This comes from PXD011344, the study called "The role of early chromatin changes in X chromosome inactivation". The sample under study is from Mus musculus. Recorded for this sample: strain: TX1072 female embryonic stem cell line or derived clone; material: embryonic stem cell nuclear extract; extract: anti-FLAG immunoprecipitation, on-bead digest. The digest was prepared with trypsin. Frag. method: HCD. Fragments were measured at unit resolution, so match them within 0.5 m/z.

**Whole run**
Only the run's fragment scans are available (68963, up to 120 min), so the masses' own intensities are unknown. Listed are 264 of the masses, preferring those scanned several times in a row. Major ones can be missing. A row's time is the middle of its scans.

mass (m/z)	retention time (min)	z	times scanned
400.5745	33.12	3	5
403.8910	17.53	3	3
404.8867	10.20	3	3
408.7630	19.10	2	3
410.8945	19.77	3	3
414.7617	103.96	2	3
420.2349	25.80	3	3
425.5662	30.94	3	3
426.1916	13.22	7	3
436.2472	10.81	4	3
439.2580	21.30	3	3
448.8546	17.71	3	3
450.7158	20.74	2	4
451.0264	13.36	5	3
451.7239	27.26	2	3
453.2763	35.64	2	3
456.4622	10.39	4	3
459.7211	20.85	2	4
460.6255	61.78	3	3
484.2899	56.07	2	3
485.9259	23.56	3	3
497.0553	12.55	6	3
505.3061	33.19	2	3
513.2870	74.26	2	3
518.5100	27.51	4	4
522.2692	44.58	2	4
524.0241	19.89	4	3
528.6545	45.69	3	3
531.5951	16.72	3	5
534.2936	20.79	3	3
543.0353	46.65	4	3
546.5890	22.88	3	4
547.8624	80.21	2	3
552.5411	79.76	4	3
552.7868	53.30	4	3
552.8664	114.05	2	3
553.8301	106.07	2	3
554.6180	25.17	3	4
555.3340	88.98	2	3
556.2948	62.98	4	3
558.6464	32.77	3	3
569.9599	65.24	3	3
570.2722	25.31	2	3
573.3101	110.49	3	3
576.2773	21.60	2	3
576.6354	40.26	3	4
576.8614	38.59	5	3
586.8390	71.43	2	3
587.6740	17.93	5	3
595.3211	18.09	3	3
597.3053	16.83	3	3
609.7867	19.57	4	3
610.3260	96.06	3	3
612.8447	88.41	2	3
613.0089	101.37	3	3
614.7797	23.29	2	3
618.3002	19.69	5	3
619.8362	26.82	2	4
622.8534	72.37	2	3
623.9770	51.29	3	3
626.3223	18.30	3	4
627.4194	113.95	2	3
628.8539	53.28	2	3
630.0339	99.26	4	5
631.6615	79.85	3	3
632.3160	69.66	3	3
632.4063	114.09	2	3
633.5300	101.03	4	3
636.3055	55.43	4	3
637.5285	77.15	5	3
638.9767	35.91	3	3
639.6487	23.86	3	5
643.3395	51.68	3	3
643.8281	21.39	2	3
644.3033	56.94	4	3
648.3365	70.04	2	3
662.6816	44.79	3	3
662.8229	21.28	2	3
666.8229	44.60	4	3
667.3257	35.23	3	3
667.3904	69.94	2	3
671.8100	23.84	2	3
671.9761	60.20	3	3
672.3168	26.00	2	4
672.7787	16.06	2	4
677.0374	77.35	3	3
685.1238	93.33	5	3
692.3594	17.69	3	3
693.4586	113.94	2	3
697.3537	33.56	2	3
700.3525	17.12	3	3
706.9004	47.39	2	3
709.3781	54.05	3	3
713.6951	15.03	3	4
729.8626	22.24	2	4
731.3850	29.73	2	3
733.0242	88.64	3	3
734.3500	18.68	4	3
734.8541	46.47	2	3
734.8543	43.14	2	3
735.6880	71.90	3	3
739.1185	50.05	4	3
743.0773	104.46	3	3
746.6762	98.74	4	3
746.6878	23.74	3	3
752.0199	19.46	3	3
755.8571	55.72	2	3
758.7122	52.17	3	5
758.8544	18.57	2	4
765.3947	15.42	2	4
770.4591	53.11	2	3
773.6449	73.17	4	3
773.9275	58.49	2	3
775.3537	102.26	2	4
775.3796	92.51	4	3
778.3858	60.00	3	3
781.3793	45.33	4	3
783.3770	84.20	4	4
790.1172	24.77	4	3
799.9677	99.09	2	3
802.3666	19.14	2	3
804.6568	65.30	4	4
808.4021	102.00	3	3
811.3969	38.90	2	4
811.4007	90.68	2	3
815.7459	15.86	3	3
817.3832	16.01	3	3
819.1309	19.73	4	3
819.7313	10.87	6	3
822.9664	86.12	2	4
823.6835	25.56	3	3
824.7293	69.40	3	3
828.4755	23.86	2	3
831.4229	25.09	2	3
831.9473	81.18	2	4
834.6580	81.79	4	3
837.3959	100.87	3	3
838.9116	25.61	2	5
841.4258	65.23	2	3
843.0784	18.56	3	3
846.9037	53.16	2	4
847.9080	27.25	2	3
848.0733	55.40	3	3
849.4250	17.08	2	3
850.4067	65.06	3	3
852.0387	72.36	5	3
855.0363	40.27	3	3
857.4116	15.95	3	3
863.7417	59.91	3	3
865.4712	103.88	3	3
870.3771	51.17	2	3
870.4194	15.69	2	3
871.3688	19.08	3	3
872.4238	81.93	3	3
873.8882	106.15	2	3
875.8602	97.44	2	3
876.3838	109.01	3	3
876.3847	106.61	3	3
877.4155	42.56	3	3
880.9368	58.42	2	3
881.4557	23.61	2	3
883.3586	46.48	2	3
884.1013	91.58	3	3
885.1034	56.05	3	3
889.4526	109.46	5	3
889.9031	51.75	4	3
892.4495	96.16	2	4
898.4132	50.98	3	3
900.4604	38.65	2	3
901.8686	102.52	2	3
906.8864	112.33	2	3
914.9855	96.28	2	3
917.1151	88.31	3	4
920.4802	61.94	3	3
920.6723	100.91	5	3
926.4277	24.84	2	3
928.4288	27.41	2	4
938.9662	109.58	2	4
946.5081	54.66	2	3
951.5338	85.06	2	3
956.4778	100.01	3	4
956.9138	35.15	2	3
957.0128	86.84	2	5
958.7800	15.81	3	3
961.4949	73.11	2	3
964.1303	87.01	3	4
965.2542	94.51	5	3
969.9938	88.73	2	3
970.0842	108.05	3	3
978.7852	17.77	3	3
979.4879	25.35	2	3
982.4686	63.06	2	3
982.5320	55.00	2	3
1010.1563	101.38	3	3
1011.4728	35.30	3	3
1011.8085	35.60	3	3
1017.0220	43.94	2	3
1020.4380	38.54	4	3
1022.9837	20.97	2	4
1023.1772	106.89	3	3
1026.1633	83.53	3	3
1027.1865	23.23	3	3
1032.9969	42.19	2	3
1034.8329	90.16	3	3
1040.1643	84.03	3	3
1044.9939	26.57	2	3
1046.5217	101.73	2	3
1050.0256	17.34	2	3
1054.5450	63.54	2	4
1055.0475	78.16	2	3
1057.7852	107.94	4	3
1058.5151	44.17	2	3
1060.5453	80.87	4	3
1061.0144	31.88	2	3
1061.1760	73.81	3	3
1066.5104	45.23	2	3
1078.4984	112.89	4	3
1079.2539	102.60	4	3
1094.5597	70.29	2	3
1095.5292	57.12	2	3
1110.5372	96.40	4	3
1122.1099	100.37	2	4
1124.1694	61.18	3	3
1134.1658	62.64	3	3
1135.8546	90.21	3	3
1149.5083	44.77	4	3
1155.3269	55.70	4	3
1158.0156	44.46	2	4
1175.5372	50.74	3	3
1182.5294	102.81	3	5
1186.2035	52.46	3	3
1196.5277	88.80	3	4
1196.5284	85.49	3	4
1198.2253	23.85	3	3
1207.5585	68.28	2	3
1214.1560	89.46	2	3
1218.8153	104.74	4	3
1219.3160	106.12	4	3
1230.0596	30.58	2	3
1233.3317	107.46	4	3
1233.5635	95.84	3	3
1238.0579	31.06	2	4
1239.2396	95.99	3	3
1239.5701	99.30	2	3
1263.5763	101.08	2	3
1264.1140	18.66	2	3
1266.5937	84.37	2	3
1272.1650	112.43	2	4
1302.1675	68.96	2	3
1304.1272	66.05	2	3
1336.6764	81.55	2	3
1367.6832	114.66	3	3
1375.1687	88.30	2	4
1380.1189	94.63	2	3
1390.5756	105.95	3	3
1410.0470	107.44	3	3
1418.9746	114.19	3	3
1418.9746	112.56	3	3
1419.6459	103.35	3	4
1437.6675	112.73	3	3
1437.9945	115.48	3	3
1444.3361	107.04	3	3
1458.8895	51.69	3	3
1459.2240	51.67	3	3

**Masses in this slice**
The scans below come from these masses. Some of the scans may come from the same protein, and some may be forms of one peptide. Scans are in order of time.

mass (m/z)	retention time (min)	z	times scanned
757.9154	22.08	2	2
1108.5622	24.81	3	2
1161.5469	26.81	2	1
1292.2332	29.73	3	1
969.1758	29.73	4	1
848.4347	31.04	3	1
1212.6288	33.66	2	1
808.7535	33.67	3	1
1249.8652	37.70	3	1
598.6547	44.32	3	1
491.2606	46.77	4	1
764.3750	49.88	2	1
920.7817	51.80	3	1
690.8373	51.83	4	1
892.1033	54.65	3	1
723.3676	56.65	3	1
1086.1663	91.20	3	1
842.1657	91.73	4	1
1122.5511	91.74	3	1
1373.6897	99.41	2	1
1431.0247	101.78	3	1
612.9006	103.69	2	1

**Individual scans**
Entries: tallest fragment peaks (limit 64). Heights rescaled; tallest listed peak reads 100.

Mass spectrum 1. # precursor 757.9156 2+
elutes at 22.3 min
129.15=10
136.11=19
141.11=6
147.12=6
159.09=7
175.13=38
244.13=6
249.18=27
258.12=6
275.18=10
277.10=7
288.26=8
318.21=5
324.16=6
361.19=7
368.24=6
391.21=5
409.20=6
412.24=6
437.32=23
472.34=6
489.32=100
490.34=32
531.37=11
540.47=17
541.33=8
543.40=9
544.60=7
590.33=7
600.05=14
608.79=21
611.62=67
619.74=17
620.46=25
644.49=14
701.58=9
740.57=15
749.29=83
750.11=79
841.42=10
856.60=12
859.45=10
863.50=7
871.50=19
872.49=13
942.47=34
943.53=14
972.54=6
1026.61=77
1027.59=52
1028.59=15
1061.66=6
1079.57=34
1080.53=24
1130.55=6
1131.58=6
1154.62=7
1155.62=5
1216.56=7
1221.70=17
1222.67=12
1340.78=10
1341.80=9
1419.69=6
Peptide call: YIPNRGPLDKWR (99%)
Protein: Large ribosomal subunit protein uL16 (Rpl10, Q6ZWV3)
Explained peaks: Imm-W at 159.09, y1 at 175.13, a2 at 249.18, b2 at 277.10, y2 at 361.19, y3-NH3 at 472.34, y3 at 489.32, y3 13C at 490.34, y10^2+ at 619.74, b5 at 644.49, precursor-H2O^2+ at 749.29, y7 at 871.50, y7 13C at 872.49, b9 at 1026.61, y8 at 1027.59, y8 13C at 1028.59, b10 at 1154.62, b10 13C at 1155.62, y10-NH3 at 1221.70, y10-NH3 13C at 1222.67, b11 at 1340.78, b11 13C at 1341.80

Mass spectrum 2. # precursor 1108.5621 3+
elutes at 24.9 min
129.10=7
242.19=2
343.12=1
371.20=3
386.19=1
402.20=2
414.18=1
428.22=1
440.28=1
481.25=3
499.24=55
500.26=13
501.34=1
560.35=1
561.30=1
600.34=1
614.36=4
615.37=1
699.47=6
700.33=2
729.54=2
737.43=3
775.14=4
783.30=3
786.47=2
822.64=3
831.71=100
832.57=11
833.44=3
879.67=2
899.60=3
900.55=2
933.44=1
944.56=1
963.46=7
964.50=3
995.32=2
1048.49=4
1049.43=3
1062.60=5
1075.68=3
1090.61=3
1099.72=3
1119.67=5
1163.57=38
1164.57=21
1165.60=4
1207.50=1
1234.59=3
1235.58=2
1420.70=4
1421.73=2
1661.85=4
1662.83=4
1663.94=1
Peptide call: not identified

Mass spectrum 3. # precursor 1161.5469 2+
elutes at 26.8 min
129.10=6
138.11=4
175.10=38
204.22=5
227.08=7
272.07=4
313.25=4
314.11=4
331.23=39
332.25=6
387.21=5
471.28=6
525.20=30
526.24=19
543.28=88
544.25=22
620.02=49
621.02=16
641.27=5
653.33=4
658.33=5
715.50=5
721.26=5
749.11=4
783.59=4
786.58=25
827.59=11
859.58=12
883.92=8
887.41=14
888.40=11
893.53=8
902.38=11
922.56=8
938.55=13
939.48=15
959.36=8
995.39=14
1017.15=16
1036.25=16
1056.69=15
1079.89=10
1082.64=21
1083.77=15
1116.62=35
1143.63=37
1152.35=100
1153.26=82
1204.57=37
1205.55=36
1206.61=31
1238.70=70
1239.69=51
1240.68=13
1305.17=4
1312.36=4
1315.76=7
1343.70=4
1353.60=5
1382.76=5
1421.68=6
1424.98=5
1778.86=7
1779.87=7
Peptide call: WSWGSPLHGSSSIHSGDPDRR isolated at M+1 (90%)
Protein: Ensconsin (Map7, O88735)
Explained peaks: y1 at 175.10, y2-H2O at 313.25, y2-NH3 at 314.11, y2 at 331.23, y4-H2O at 525.20, y4 at 543.28, y4 13C at 544.25, y5-NH3 at 641.27, y5 at 658.33, y6 at 715.50, a7 at 786.58, y16^2+ at 859.58, y18-H2O^2+ or y8-NH3 at 922.56, b18^2+ at 938.55, y8 at 939.48, precursor-H2O^2+ at 1152.35, y13-NH3 at 1353.60, b13 at 1382.76, b17 at 1778.86, b17 13C at 1779.87

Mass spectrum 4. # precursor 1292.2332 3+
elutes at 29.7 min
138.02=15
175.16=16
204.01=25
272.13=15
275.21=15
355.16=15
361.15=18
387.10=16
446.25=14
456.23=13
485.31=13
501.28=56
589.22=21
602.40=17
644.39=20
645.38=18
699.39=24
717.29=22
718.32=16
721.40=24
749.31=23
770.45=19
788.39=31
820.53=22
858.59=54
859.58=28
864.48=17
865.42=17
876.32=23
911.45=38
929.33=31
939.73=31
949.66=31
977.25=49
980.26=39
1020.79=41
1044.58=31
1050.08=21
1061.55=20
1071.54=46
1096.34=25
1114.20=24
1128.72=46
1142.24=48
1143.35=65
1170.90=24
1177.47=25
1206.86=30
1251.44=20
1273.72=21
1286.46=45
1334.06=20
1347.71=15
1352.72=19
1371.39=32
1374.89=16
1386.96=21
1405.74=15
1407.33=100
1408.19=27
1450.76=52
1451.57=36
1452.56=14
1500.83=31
Peptide call: ASSDLDQASVSPSEEDSESPSESEKTSDQDFTPEKK isolated at M+1 (90%)
Protein: Hepatoma-derived growth factor-related protein 2 (Hdgfl2, Q3UMU9)
Explained peaks: y2^2+ at 138.02, y2 at 275.21, b4 at 361.15, a5 at 446.25, b5-H2O at 456.23, y4 at 501.28, b6 at 589.22, y5 at 602.40, b7-H2O at 699.39, b7 at 717.29, y6 at 749.31, b8-H2O at 770.45, b8 at 788.39, y14^2+ at 820.53, y7 at 864.48, y17^2+ at 977.25, y18^2+ at 1020.79, b11 at 1061.55, y20^2+ at 1128.72, y12-H2O at 1405.74, y25^2+ at 1407.33, y26^2+ at 1450.76

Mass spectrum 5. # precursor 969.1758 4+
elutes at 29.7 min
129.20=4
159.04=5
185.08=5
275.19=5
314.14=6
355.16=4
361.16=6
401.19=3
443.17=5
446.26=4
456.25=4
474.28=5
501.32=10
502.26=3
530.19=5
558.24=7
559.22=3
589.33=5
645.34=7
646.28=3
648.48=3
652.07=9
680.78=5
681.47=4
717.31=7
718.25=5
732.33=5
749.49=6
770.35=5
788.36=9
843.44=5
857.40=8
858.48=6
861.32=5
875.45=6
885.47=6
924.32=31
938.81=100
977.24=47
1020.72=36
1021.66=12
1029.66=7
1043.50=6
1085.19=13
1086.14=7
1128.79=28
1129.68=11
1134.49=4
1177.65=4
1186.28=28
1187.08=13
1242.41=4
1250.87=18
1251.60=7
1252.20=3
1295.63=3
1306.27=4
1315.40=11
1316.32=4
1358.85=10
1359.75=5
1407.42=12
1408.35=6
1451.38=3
Peptide call: ASSDLDQASVSPSEEDSESPSESEKTSDQDFTPEKK (99%)
Protein: Hepatoma-derived growth factor-related protein 2 (Hdgfl2, Q3UMU9)
Explained peaks: b2 at 159.04, y2 at 275.19, b4 at 361.16, a5 at 446.26, b5-H2O at 456.25, b5 at 474.28, y4 at 501.32, y4 13C at 502.26, b6 at 589.33, y11^2+ at 648.48, b7 at 717.31, y6-NH3 at 732.33, y6 at 749.49, b8-H2O at 770.35, b8 at 788.36, b9-H2O at 857.40, b9 at 875.45, y25^3+ at 938.81, y17^2+ at 977.24, y18^2+ at 1020.72, b11-H2O at 1043.50, y19^2+ at 1085.19, y20^2+ at 1128.79, y21^2+ at 1186.28, y22^2+ at 1250.87, y11 at 1295.63, y23^2+ at 1315.40, y24^2+ at 1358.85, y25^2+ at 1407.42

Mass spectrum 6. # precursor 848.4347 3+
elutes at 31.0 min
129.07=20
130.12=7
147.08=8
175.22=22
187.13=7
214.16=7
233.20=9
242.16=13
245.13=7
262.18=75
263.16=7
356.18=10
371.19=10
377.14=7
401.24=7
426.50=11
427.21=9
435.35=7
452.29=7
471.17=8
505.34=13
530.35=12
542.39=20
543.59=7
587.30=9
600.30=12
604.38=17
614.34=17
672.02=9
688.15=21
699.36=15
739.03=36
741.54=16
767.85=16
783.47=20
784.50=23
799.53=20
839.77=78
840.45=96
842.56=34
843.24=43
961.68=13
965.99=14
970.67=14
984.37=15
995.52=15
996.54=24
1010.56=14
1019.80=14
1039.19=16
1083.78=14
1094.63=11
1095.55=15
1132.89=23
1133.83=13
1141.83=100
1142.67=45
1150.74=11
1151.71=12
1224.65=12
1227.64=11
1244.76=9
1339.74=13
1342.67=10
Peptide call: LFNTSRIPGEETDTIQHVKDSR (90%)
Protein: Carnitine O-palmitoyltransferase 1, liver isoform (Cpt1a, P97742)
Explained peaks: y1 at 175.22, a2 at 233.20, y2-NH3 at 245.13, y2 at 262.18, y6^2+ at 371.19, y3 at 377.14, y7^2+ at 435.35, y4 at 505.34, y9^2+ at 542.39, y5-NH3 at 587.30, y5 at 604.38, y6 at 741.54, precursor-H2O^3+ at 842.56, b17-H2O^2+ at 961.68, b17^2+ at 970.67, y9 at 1083.78, b20^2+ at 1141.83, b11 at 1244.76

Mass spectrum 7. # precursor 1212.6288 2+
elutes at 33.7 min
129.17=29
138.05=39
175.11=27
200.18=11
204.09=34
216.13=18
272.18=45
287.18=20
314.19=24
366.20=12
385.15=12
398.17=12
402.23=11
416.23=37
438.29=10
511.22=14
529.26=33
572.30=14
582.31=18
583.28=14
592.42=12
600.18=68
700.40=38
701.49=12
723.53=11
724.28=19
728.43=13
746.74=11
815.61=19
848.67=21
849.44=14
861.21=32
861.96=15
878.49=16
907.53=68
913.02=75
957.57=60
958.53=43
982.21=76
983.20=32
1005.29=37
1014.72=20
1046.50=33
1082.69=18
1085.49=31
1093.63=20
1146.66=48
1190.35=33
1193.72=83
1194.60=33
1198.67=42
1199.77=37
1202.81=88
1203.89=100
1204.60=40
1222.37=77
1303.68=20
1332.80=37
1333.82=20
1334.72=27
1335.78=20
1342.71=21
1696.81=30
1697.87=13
Peptide call: SQAELAKPQELQASQDQVAQVR (99%)
Protein: Pericentrin (Pcnt, P48725)
Explained peaks: y1 at 175.11, b2 at 216.13, b3 at 287.18, y3-NH3 at 385.15, b4-H2O at 398.17, y3 at 402.23, b4 at 416.23, b5-H2O at 511.22, b5 at 529.26, y5 at 572.30, b6-H2O at 582.31, b6 at 600.18, y6 at 700.40, y6 13C at 701.49, b7 at 728.43, y7 at 815.61, y16^2+ at 913.02, y18^2+ at 1005.29, b10 at 1082.69, precursor-H2O^2+ at 1203.89, precursor-NH3^2+ at 1204.60, y12 at 1342.71, y15 at 1696.81, y15 13C at 1697.87

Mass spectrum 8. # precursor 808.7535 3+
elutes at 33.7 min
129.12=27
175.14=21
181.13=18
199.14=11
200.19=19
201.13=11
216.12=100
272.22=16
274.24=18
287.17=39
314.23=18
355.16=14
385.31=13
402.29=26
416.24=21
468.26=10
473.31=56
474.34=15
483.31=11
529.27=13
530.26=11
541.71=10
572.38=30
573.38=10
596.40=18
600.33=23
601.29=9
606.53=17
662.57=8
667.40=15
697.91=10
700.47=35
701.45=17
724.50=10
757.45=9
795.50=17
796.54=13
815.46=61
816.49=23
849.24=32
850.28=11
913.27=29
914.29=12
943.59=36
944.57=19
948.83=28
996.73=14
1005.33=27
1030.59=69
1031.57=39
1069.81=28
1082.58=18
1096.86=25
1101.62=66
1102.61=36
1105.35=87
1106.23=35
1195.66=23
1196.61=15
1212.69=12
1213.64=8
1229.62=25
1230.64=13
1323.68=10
Same neutral mass as scan 7, in a different charge state and at about the same time. Shared peaks include that scan's b10, y1, y3, y5, y6, y7, y16^2+ and y18^2+.
Peptide call: SQAELAKPQELQASQDQVAQVR (99%)
Protein: Pericentrin (Pcnt, P48725)
Explained peaks: y1 at 175.14, b2-NH3 at 199.14, b2 at 216.12, y2 at 274.24, b3 at 287.17, y3 at 402.29, b4 at 416.24, y4 at 473.31, y4 13C at 474.34, b5 at 529.27, y5 at 572.38, y5 13C at 573.38, b6 at 600.33, b6 13C at 601.29, y11-H2O^2+ at 606.53, b12^2+ at 662.57, b13^2+ at 697.91, y6 at 700.47, y6 13C at 701.45, y7 at 815.46, y7 13C at 816.49, y15^2+ at 849.24, y16^2+ at 913.27, y8 at 943.59, y8 13C at 944.57, y17^2+ at 948.83, y18^2+ at 1005.33, y9 at 1030.59, y9 13C at 1031.57, y19^2+ at 1069.81, b10 at 1082.58, y10 at 1101.62, y10 13C at 1102.61, y20^2+ at 1105.35, b11 at 1195.66, b11 13C at 1196.61, y11 at 1229.62, y11 13C at 1230.64, b12 at 1323.68

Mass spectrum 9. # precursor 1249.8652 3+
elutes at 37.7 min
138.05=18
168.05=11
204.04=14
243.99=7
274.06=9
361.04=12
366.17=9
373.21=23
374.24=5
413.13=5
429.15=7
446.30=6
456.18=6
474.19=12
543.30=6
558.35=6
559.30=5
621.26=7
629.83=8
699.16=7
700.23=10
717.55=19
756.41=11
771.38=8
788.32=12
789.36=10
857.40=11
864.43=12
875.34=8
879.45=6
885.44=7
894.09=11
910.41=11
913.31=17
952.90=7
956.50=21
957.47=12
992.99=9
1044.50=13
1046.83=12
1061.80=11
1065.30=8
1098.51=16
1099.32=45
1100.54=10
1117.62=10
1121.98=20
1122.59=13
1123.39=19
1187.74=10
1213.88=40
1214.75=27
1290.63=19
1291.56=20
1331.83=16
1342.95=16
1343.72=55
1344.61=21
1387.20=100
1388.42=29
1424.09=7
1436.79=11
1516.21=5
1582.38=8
Peptide call: ASSDLDQASVSPSEEDSESPSESEKTSDQDFTPEK isolated at M+2 (65%); else ASSDLDQASVSPSEEDSESPSESEKTSDQ[Deamidated]DFTPEK isolated at M+1 (25%)
The 1 Da shift has two readings: isotope or deamidation.
Protein: Hepatoma-derived growth factor-related protein 2 (Hdgfl2, Q3UMU9)
Explained peaks, assuming the first: b4 at 361.04, y3 at 373.21, y3 13C at 374.24, a5 at 446.30, y4 or b5 at 474.19, y5 at 621.26, b7-H2O at 699.16, b7-NH3 at 700.23, y13^2+ at 756.41, b8-NH3 at 771.38, b8 at 788.32, b9-H2O or y23-H2O^3+ at 857.40, y7 at 864.43, b9 at 875.34, y17^2+ or b10-H2O at 956.50, b21-H2O^2+ or b11-NH3 at 1044.50, y20^2+ at 1121.98, y24^2+ at 1342.95

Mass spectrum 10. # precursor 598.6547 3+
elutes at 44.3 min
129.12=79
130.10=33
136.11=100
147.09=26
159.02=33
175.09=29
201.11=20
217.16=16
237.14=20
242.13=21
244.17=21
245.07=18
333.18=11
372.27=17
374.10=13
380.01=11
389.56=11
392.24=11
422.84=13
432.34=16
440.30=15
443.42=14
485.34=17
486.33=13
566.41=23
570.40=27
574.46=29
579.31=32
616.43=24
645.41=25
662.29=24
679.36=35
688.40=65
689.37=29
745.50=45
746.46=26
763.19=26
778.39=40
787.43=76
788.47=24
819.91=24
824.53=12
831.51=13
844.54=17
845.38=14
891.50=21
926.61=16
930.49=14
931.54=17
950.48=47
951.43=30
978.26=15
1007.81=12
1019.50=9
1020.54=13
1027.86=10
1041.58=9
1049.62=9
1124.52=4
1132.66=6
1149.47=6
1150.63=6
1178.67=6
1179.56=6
Peptide call: SRTVEDVYVEMLKPK (99%)
Protein: Disks large homolog 5 (Dlg5, E9Q9R9)
Explained peaks: y1-H2O at 129.12, Imm-Y at 136.11, y1 at 147.09, y2 or b2 at 244.17, y3 at 372.27, y7^2+ at 422.84, y4 at 485.34, y5 at 616.43, b6 at 688.40, b6 13C at 689.37, y6 at 745.50, y6 13C at 746.46, b7 at 787.43, b7 13C at 788.47, b14^2+ at 824.53, y7 at 844.54, b8 at 950.48, b8 13C at 951.43, b9 at 1049.62, b10 at 1178.67

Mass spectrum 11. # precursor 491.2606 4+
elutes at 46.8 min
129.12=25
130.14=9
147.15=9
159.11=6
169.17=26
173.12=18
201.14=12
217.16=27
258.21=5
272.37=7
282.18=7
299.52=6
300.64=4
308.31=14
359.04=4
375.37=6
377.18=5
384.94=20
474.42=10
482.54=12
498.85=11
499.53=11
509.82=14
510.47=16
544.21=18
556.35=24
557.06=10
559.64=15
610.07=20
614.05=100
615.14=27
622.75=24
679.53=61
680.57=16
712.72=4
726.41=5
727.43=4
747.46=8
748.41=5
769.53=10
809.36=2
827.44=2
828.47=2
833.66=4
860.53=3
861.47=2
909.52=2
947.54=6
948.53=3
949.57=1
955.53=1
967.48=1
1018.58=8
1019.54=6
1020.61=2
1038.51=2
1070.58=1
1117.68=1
Peptide call: SGHFDVTTVASIKEITEK (99%)
Protein: Disks large homolog 5 (Dlg5, E9Q9R9)
Explained peaks: y1-H2O at 129.12, y1 at 147.15, y2-H2O at 258.21, b3 at 282.18, y3 at 377.18, y8^2+ at 474.42, b10-H2O^2+ at 499.53, y9^2+ at 509.82, b5 at 544.21, y10^2+ at 559.64, y11^2+ at 610.07, b7-H2O at 726.41, y6 at 747.46, y6 13C at 748.41, b8-H2O at 827.44, y7 at 860.53, y7 13C at 861.47, y8 at 947.54, y8 13C at 948.53, y9 at 1018.58, y9 13C at 1019.54, y10 at 1117.68

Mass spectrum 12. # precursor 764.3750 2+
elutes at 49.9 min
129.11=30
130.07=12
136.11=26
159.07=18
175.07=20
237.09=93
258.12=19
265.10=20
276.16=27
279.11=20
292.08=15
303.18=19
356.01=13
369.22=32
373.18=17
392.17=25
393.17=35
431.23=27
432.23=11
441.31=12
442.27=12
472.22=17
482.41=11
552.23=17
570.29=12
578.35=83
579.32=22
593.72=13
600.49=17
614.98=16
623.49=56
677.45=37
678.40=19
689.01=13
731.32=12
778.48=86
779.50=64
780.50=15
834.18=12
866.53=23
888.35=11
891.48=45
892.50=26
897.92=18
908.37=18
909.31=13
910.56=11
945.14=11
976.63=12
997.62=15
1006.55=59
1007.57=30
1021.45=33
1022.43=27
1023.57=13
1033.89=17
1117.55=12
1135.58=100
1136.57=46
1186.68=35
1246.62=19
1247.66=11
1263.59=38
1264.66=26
Peptide call: TYQEDLTVFQQR (99%)
Protein: Pericentrin (Pcnt, P48725)
Explained peaks: Imm-Y at 136.11, y1 at 175.07, a2 at 237.09, b2 at 265.10, y2 at 303.18, b3 at 393.17, y3 at 431.23, y4 at 578.35, y4 13C at 579.32, y5 at 677.45, y5 13C at 678.40, y6 at 778.48, y7 at 891.48, y7 13C at 892.50, y8 at 1006.55, y8 13C at 1007.57, y9-H2O at 1117.55, y9 at 1135.58, y9 13C at 1136.57, y10-NH3 at 1246.62, y10-NH3 13C at 1247.66, y10 at 1263.59, y10 13C at 1264.66

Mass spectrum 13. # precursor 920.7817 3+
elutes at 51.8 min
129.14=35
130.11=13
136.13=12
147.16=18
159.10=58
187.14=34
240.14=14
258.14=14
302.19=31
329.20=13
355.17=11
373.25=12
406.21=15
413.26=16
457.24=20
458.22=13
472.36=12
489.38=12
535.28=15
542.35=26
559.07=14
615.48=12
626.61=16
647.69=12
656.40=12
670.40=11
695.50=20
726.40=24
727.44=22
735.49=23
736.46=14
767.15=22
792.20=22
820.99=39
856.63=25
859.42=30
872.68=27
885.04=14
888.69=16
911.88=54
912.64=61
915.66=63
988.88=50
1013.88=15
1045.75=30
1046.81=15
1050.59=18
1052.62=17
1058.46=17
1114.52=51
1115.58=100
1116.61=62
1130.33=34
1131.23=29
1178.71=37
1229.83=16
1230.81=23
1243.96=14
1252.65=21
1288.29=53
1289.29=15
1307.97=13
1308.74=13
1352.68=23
Peptide call: SVDAEGLLHQAGPQELGDAHTVEMQK (99%)
Protein: Pericentrin (Pcnt, P48725)
Explained peaks: y1-H2O at 129.14, y1 at 147.16, a2 at 159.10, b2 at 187.14, b3 at 302.19, b4-H2O at 355.17, b4 at 373.25, y3 at 406.21, y8^2+ at 472.36, y4 at 535.28, y6 at 735.49, y6 13C at 736.46, b15^2+ at 767.15, y14^2+ at 792.20, y18^2+ at 988.88, b20^2+ at 1013.88, b10 at 1050.59, y9 at 1058.46, y10 at 1115.58, y10 13C at 1116.61, y21^2+ at 1130.33, b24^2+ at 1243.96, b25^2+ at 1307.97

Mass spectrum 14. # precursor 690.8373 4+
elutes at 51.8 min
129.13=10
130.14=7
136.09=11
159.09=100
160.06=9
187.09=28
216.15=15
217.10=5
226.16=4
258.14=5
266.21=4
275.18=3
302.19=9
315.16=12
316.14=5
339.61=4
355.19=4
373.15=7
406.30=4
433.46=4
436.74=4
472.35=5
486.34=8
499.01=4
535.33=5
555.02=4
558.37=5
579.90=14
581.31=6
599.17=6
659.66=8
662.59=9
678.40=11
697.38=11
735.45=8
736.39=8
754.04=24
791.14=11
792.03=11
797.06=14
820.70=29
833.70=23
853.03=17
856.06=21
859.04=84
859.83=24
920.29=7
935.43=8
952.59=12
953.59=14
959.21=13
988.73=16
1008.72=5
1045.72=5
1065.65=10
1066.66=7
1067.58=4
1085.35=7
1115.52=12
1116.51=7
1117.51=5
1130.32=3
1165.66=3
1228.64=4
The same neutral mass as scan 13, in a different charge state and at about the same time. Recurring here: that scan's y3, y4, y6, y8^2+, y10, y14^2+, y18^2+ and y21^2+.
Peptide call: SVDAEGLLHQAGPQELGDAHTVEMQK (99%)
Protein: Pericentrin (Pcnt, P48725)
Explained peaks: y1-H2O at 129.13, a2 at 159.09, b2 at 187.09, y2-NH3 at 258.14, y2 at 275.18, b3 at 302.19, b4-H2O at 355.19, b4 at 373.15, y3 at 406.30, y7^2+ at 436.74, y8^2+ at 472.35, y4 at 535.33, y10^2+ at 558.37, y18^3+ at 659.66, y19^3+ at 697.38, y6 at 735.45, y21^3+ at 754.04, y14^2+ at 792.03, y22^3+ at 797.06, y15^2+ or y23^3+ at 820.70, y16^2+ at 856.06, y24^3+ at 859.04, y17^2+ at 920.29, y18^2+ at 988.73, y10 at 1115.52, y10 13C at 1116.51, y21^2+ at 1130.32, y11 at 1228.64

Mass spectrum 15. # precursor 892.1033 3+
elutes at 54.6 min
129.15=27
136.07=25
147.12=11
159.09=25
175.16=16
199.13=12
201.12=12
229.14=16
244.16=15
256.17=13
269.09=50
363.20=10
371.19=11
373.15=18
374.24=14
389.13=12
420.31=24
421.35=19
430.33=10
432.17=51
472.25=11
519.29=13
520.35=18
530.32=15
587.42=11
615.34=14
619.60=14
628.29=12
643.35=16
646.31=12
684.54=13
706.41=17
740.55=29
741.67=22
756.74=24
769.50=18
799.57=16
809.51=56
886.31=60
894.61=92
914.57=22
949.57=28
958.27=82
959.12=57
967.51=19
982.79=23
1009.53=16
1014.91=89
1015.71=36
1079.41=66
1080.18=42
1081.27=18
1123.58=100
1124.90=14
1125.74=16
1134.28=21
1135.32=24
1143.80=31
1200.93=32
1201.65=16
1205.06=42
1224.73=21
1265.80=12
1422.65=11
Peptide call: GSEDQELQGLHLERN[Deamidated]PAVYNFTR (85%); else none of these (15%)
Protein: Unconventional myosin-Ig (Myo1g, Q5SUA5)
Explained peaks: Imm-Y at 136.07, y1 at 175.16, b3-H2O at 256.17, y4^2+ at 269.09, b4-H2O at 371.19, b4 at 389.13, y4-H2O at 519.29, b6-H2O at 628.29, b6 at 646.31, y11^2+ at 684.54, y6 at 799.57, y13^2+ at 809.51, precursor-H2O^3+ at 886.31, y15^2+ at 894.61, y8-H2O or y16-H2O^2+ at 949.57, y16^2+ at 958.27, y8 at 967.51, y17^2+ at 1014.91, y18^2+ at 1079.41, y19^2+ at 1143.80, y20^2+ at 1200.93, y21^2+ at 1265.80

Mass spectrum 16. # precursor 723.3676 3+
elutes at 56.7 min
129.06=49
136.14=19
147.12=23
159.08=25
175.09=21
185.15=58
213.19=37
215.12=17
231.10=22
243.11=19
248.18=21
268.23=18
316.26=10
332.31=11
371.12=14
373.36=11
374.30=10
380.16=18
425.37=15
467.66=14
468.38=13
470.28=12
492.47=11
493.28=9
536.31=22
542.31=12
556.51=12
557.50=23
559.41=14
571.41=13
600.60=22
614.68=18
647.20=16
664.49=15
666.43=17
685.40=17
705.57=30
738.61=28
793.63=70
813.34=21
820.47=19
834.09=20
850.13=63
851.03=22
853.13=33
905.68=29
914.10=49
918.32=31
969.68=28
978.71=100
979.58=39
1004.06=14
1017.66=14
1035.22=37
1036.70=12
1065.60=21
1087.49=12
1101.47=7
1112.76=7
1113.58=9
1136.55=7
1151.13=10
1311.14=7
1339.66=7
Peptide call: VLEQIEEVDGRVYCSSITK (99%)
Protein: DNA (cytosine-5)-methyltransferase 1 (Dnmt1, P13864)
Explained peaks: y1-H2O at 129.06, Imm-Y at 136.14, y1 at 147.12, a2 at 185.15, b2 at 213.19, y2-NH3 at 231.10, y2 at 248.18, y5^2+ at 268.23, b4 at 470.28, y10^2+ at 557.50, y11^2+ at 614.68, y12^2+ at 664.49, y14^2+ at 793.63, y15^2+ at 850.13, y16^2+ at 914.10, y17-H2O^2+ at 969.68, y17^2+ at 978.71, y18^2+ at 1035.22, b10 at 1112.76, y10 at 1113.58, a12 at 1339.66

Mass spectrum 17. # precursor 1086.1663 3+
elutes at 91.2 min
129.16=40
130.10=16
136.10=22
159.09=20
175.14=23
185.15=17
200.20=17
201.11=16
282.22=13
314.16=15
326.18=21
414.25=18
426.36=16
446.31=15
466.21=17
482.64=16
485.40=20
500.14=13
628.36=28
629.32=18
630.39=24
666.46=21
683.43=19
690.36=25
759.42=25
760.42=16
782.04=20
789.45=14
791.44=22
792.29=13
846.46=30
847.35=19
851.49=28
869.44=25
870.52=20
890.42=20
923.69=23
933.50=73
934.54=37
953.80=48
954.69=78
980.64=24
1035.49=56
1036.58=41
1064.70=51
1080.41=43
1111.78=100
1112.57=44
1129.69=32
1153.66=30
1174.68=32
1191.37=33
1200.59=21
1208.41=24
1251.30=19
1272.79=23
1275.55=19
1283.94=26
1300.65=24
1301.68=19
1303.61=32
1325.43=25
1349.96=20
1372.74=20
Peptide call: AKVDEFPLC[Dioxidation]GHMVSDEYEQLSSEALEAAR (75%); else AKVDEFPLCGHM[Dioxidation]VSDEYEQLSSEALEAAR (10%); else none of these (15%)
Too few site-determining ions to place the modification firmly.
Protein: Large ribosomal subunit protein uL16 (Rpl10, Q6ZWV3) (or a close relative)
Explained peaks, assuming the first: Imm-Y at 136.10, y3^2+ at 159.09, y1 at 175.14, b2 at 200.20, b3-NH3 at 282.22, b4 at 414.25, y4 at 446.31, y6 at 630.39, b6 at 690.36, y7 at 759.42, y7 13C at 760.42, y14-H2O^2+ at 789.45, y8 at 846.46, y8 13C at 847.35, y16-H2O^2+ at 890.42, y9 at 933.50, y9 13C at 934.54, b9 at 1035.49, b9 13C at 1036.58, precursor-H2O^3+ at 1080.41, y20^2+ at 1111.78, b20-H2O^2+ at 1153.66, y11 at 1174.68, y12 at 1303.61, b24^2+ at 1349.96

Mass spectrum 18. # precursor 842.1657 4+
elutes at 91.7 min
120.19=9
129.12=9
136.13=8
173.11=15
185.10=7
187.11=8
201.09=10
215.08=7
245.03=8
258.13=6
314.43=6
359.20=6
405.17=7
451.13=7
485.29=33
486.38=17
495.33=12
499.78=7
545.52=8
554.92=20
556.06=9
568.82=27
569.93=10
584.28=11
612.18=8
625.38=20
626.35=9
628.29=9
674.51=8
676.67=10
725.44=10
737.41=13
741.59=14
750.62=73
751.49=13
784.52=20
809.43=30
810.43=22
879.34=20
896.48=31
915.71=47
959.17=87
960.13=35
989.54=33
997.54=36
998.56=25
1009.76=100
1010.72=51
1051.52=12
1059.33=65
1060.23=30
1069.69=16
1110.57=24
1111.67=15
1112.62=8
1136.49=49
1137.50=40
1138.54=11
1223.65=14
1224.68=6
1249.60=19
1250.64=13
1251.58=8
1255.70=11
Peptide call: TATEKDVEDFIVTSFDSQELLTSPSHELAR (99%)
Protein: Pericentrin (Pcnt, P48725)
Explained peaks: Imm-F at 120.19, b2 at 173.11, y3 at 359.20, y7^2+ at 405.17, b9^2+ at 495.33, b10^2+ at 568.82, y5 at 625.38, y5 13C at 626.35, b6-H2O at 628.29, b13^2+ at 725.44, y14^2+ at 784.52, y7 at 809.43, y8 at 896.48, y16^2+ at 915.71, y17^2+ at 959.17, b9 at 989.54, y9 at 997.54, y9 13C at 998.56, y18^2+ at 1009.76, y19^2+ at 1059.33, y10 at 1110.57, y10 13C at 1111.67, b10 at 1136.49, b10 13C at 1137.50, y11 at 1223.65, y11 13C at 1224.68, b11 at 1249.60, b11 13C at 1250.64

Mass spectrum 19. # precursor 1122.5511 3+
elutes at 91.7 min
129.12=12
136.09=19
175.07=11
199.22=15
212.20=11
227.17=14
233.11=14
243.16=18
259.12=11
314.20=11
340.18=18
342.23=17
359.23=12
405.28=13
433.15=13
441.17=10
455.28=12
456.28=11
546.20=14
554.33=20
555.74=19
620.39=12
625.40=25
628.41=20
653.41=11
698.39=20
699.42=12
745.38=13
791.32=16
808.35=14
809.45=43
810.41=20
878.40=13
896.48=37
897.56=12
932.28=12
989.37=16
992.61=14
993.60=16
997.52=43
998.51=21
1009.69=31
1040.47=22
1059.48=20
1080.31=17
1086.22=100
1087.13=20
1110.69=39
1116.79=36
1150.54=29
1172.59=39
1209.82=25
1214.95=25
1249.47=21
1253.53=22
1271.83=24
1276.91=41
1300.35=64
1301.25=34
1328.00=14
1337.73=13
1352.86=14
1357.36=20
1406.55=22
The same neutral mass as scan 18, in a different charge state and at about the same time. Recurring here: that scan's y3, y5, y7, y7^2+, y8, y9, y10 and y18^2+.
Peptide call: TATEKDVEDFIVTSFDSQELLTSPSHELAR (90%)
Protein: Pericentrin (Pcnt, P48725)
Explained peaks: y1 at 175.07, y3-NH3 at 342.23, y3 at 359.23, y7^2+ at 405.28, y5 at 625.40, b6-H2O at 628.41, b7 at 745.38, y7 at 809.45, y7 13C at 810.41, y8 at 896.48, y8 13C at 897.56, b9 at 989.37, y9 at 997.52, y9 13C at 998.51, y18^2+ at 1009.69, y10 at 1110.69, precursor-H2O^3+ at 1116.79, b11 at 1249.47, b24^2+ at 1328.00, y12 at 1352.86

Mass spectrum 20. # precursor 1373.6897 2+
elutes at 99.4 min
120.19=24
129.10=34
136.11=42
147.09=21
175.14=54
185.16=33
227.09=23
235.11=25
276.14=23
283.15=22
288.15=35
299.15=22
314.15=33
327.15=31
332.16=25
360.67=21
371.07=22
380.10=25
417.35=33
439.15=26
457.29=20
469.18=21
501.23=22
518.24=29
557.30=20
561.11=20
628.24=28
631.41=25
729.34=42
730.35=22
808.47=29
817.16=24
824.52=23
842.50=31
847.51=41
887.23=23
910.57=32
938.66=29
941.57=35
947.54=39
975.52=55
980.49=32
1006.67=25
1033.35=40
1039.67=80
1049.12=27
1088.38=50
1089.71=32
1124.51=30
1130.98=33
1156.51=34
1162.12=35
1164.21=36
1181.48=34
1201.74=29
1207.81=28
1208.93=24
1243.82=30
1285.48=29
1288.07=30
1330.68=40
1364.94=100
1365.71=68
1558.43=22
Peptide call: ATAQNKDLQWEMELLQSELTELR (99%)
Protein: Disks large homolog 5 (Dlg5, E9Q9R9)
Explained peaks: y1 at 175.14, b3-NH3 at 227.09, y2 at 288.15, y3 at 417.35, b5-NH3 at 469.18, y4-NH3 at 501.23, y4 at 518.24, y5 at 631.41, b7 at 729.34, b7 13C at 730.35, b8-H2O at 824.52, b8 at 842.50, y7 at 847.51, y8 at 975.52, y18^2+ at 1130.98, b10 at 1156.51, y10 at 1201.74, b11 at 1285.48, y11 at 1330.68, precursor-H2O^2+ at 1364.94

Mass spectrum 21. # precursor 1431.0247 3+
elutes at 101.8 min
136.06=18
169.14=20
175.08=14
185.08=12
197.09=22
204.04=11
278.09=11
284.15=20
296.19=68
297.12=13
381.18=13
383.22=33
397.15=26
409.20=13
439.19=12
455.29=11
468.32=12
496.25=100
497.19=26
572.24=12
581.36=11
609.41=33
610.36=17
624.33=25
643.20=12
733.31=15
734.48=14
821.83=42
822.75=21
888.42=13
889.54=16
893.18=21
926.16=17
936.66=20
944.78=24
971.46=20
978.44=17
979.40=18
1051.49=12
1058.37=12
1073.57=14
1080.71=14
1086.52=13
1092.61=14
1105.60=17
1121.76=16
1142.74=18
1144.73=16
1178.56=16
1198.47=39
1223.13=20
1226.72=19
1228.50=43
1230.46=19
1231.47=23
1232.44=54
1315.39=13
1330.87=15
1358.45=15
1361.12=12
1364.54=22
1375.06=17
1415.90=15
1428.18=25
Peptide call: ISPVVIPAQCLEEQECVPAIGELSPEGQEWSPYSPGHASR isolated at M+1 (85%); else none of these (15%)
Protein: Disks large homolog 5 (Dlg5, E9Q9R9)
Explained peaks: Imm-Y at 136.06, y1 at 175.08, b4 at 397.15, a5 at 468.32, b5 at 496.25, b5 13C at 497.19, a6 at 581.36, b6 at 609.41, b6 13C at 610.36, y6 at 624.33, y17^2+ at 936.66, y9 at 971.46, y10 at 1058.37, b11 at 1121.76, y21^2+ at 1142.74, b22-H2O^2+ at 1144.73, y23^2+ at 1226.72

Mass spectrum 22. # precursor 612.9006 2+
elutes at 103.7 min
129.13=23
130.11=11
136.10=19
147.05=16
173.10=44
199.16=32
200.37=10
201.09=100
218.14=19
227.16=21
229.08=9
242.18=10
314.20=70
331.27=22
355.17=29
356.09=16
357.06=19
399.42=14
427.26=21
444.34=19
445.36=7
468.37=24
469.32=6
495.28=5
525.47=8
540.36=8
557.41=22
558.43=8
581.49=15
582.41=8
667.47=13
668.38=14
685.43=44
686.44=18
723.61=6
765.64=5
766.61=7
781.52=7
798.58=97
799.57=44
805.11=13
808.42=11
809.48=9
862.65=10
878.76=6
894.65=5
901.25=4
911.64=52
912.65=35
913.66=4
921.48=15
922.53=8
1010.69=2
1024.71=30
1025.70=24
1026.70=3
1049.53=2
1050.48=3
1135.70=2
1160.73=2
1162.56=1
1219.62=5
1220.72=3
Peptide call: AELLLQLLLAK (99%)
Protein: Disks large homolog 5 (Dlg5, E9Q9R9)
Explained peaks: y1-H2O at 129.13, y1 at 147.05, a2 at 173.10, b2 at 201.09, y2 at 218.14, b3 at 314.20, y3 at 331.27, b4 at 427.26, y4 at 444.34, y4 13C at 445.36, b5 at 540.36, y5 at 557.41, y5 13C at 558.43, y6-H2O at 667.47, b6 at 668.38, y6 at 685.43, y6 13C at 686.44, y7 at 798.58, y7 13C at 799.57, y8 at 911.64, y8 13C at 912.65, y9 at 1024.71, y9 13C at 1025.70, y10-H2O at 1135.70

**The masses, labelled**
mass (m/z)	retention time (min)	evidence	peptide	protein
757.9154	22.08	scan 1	YIPNRGPLDKWR	Rpl10
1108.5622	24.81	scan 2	unknown	-
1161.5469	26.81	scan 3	WSWGSPLHGSSSIHSGDPDRR isolated at M+1	Map7
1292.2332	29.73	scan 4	ASSDLDQASVSPSEEDSESPSESEKTSDQDFTPEKK isolated at M+1	Hdgfl2
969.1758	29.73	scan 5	ASSDLDQASVSPSEEDSESPSESEKTSDQDFTPEKK	Hdgfl2
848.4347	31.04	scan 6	LFNTSRIPGEETDTIQHVKDSR	Cpt1a
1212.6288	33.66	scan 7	SQAELAKPQELQASQDQVAQVR	Pcnt
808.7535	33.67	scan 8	SQAELAKPQELQASQDQVAQVR	Pcnt
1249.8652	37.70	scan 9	ASSDLDQASVSPSEEDSESPSESEKTSDQDFTPEK isolated at M+2 (uncertain)	Hdgfl2
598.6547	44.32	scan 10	SRTVEDVYVEMLKPK	Dlg5
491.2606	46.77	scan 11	SGHFDVTTVASIKEITEK	Dlg5
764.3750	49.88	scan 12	TYQEDLTVFQQR	Pcnt
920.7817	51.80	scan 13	SVDAEGLLHQAGPQELGDAHTVEMQK	Pcnt
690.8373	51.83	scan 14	SVDAEGLLHQAGPQELGDAHTVEMQK	Pcnt
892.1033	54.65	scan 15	GSEDQELQGLHLERN[Deamidated]PAVYNFTR	Myo1g
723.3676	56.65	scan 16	VLEQIEEVDGRVYCSSITK	Dnmt1
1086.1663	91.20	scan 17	AKVDEFPLC[Dioxidation]GHMVSDEYEQLSSEALEAAR (site uncertain)	Rpl10 (or a close relative)
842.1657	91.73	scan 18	TATEKDVEDFIVTSFDSQELLTSPSHELAR	Pcnt
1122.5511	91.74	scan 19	TATEKDVEDFIVTSFDSQELLTSPSHELAR	Pcnt
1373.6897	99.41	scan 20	ATAQNKDLQWEMELLQSELTELR	Dlg5
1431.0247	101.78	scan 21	ISPVVIPAQCLEEQECVPAIGELSPEGQEWSPYSPGHASR isolated at M+1	Dlg5
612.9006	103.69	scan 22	AELLLQLLLAK	Dlg5

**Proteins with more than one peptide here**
- Scans 1 and 17: 2 peptides of Large ribosomal subunit protein uL16 (Rpl10, Q6ZWV3). These scans cover residues 41-69 and 199-210 of its 214 residues. 1 of the peptides could also come from a close relative.
- Scans 4, 5 and 9: 2 peptides of Hepatoma-derived growth factor-related protein 2 (Hdgfl2, Q3UMU9). These scans cover residues 173-208 of its 669 residues.
- Scans 7, 8, 12, 13, 14, 18 and 19: 4 peptides of Pericentrin (Pcnt, P48725). These scans cover residues 413-424, 833-880 and 1937-1966 of its 2898 residues.
- Scans 10, 11, 20, 21 and 22: 5 peptides of Disks large homolog 5 (Dlg5, E9Q9R9). These scans cover residues 53-63, 386-408, 1123-1162, 1560-1574 and 1797-1814 of its 1921 residues.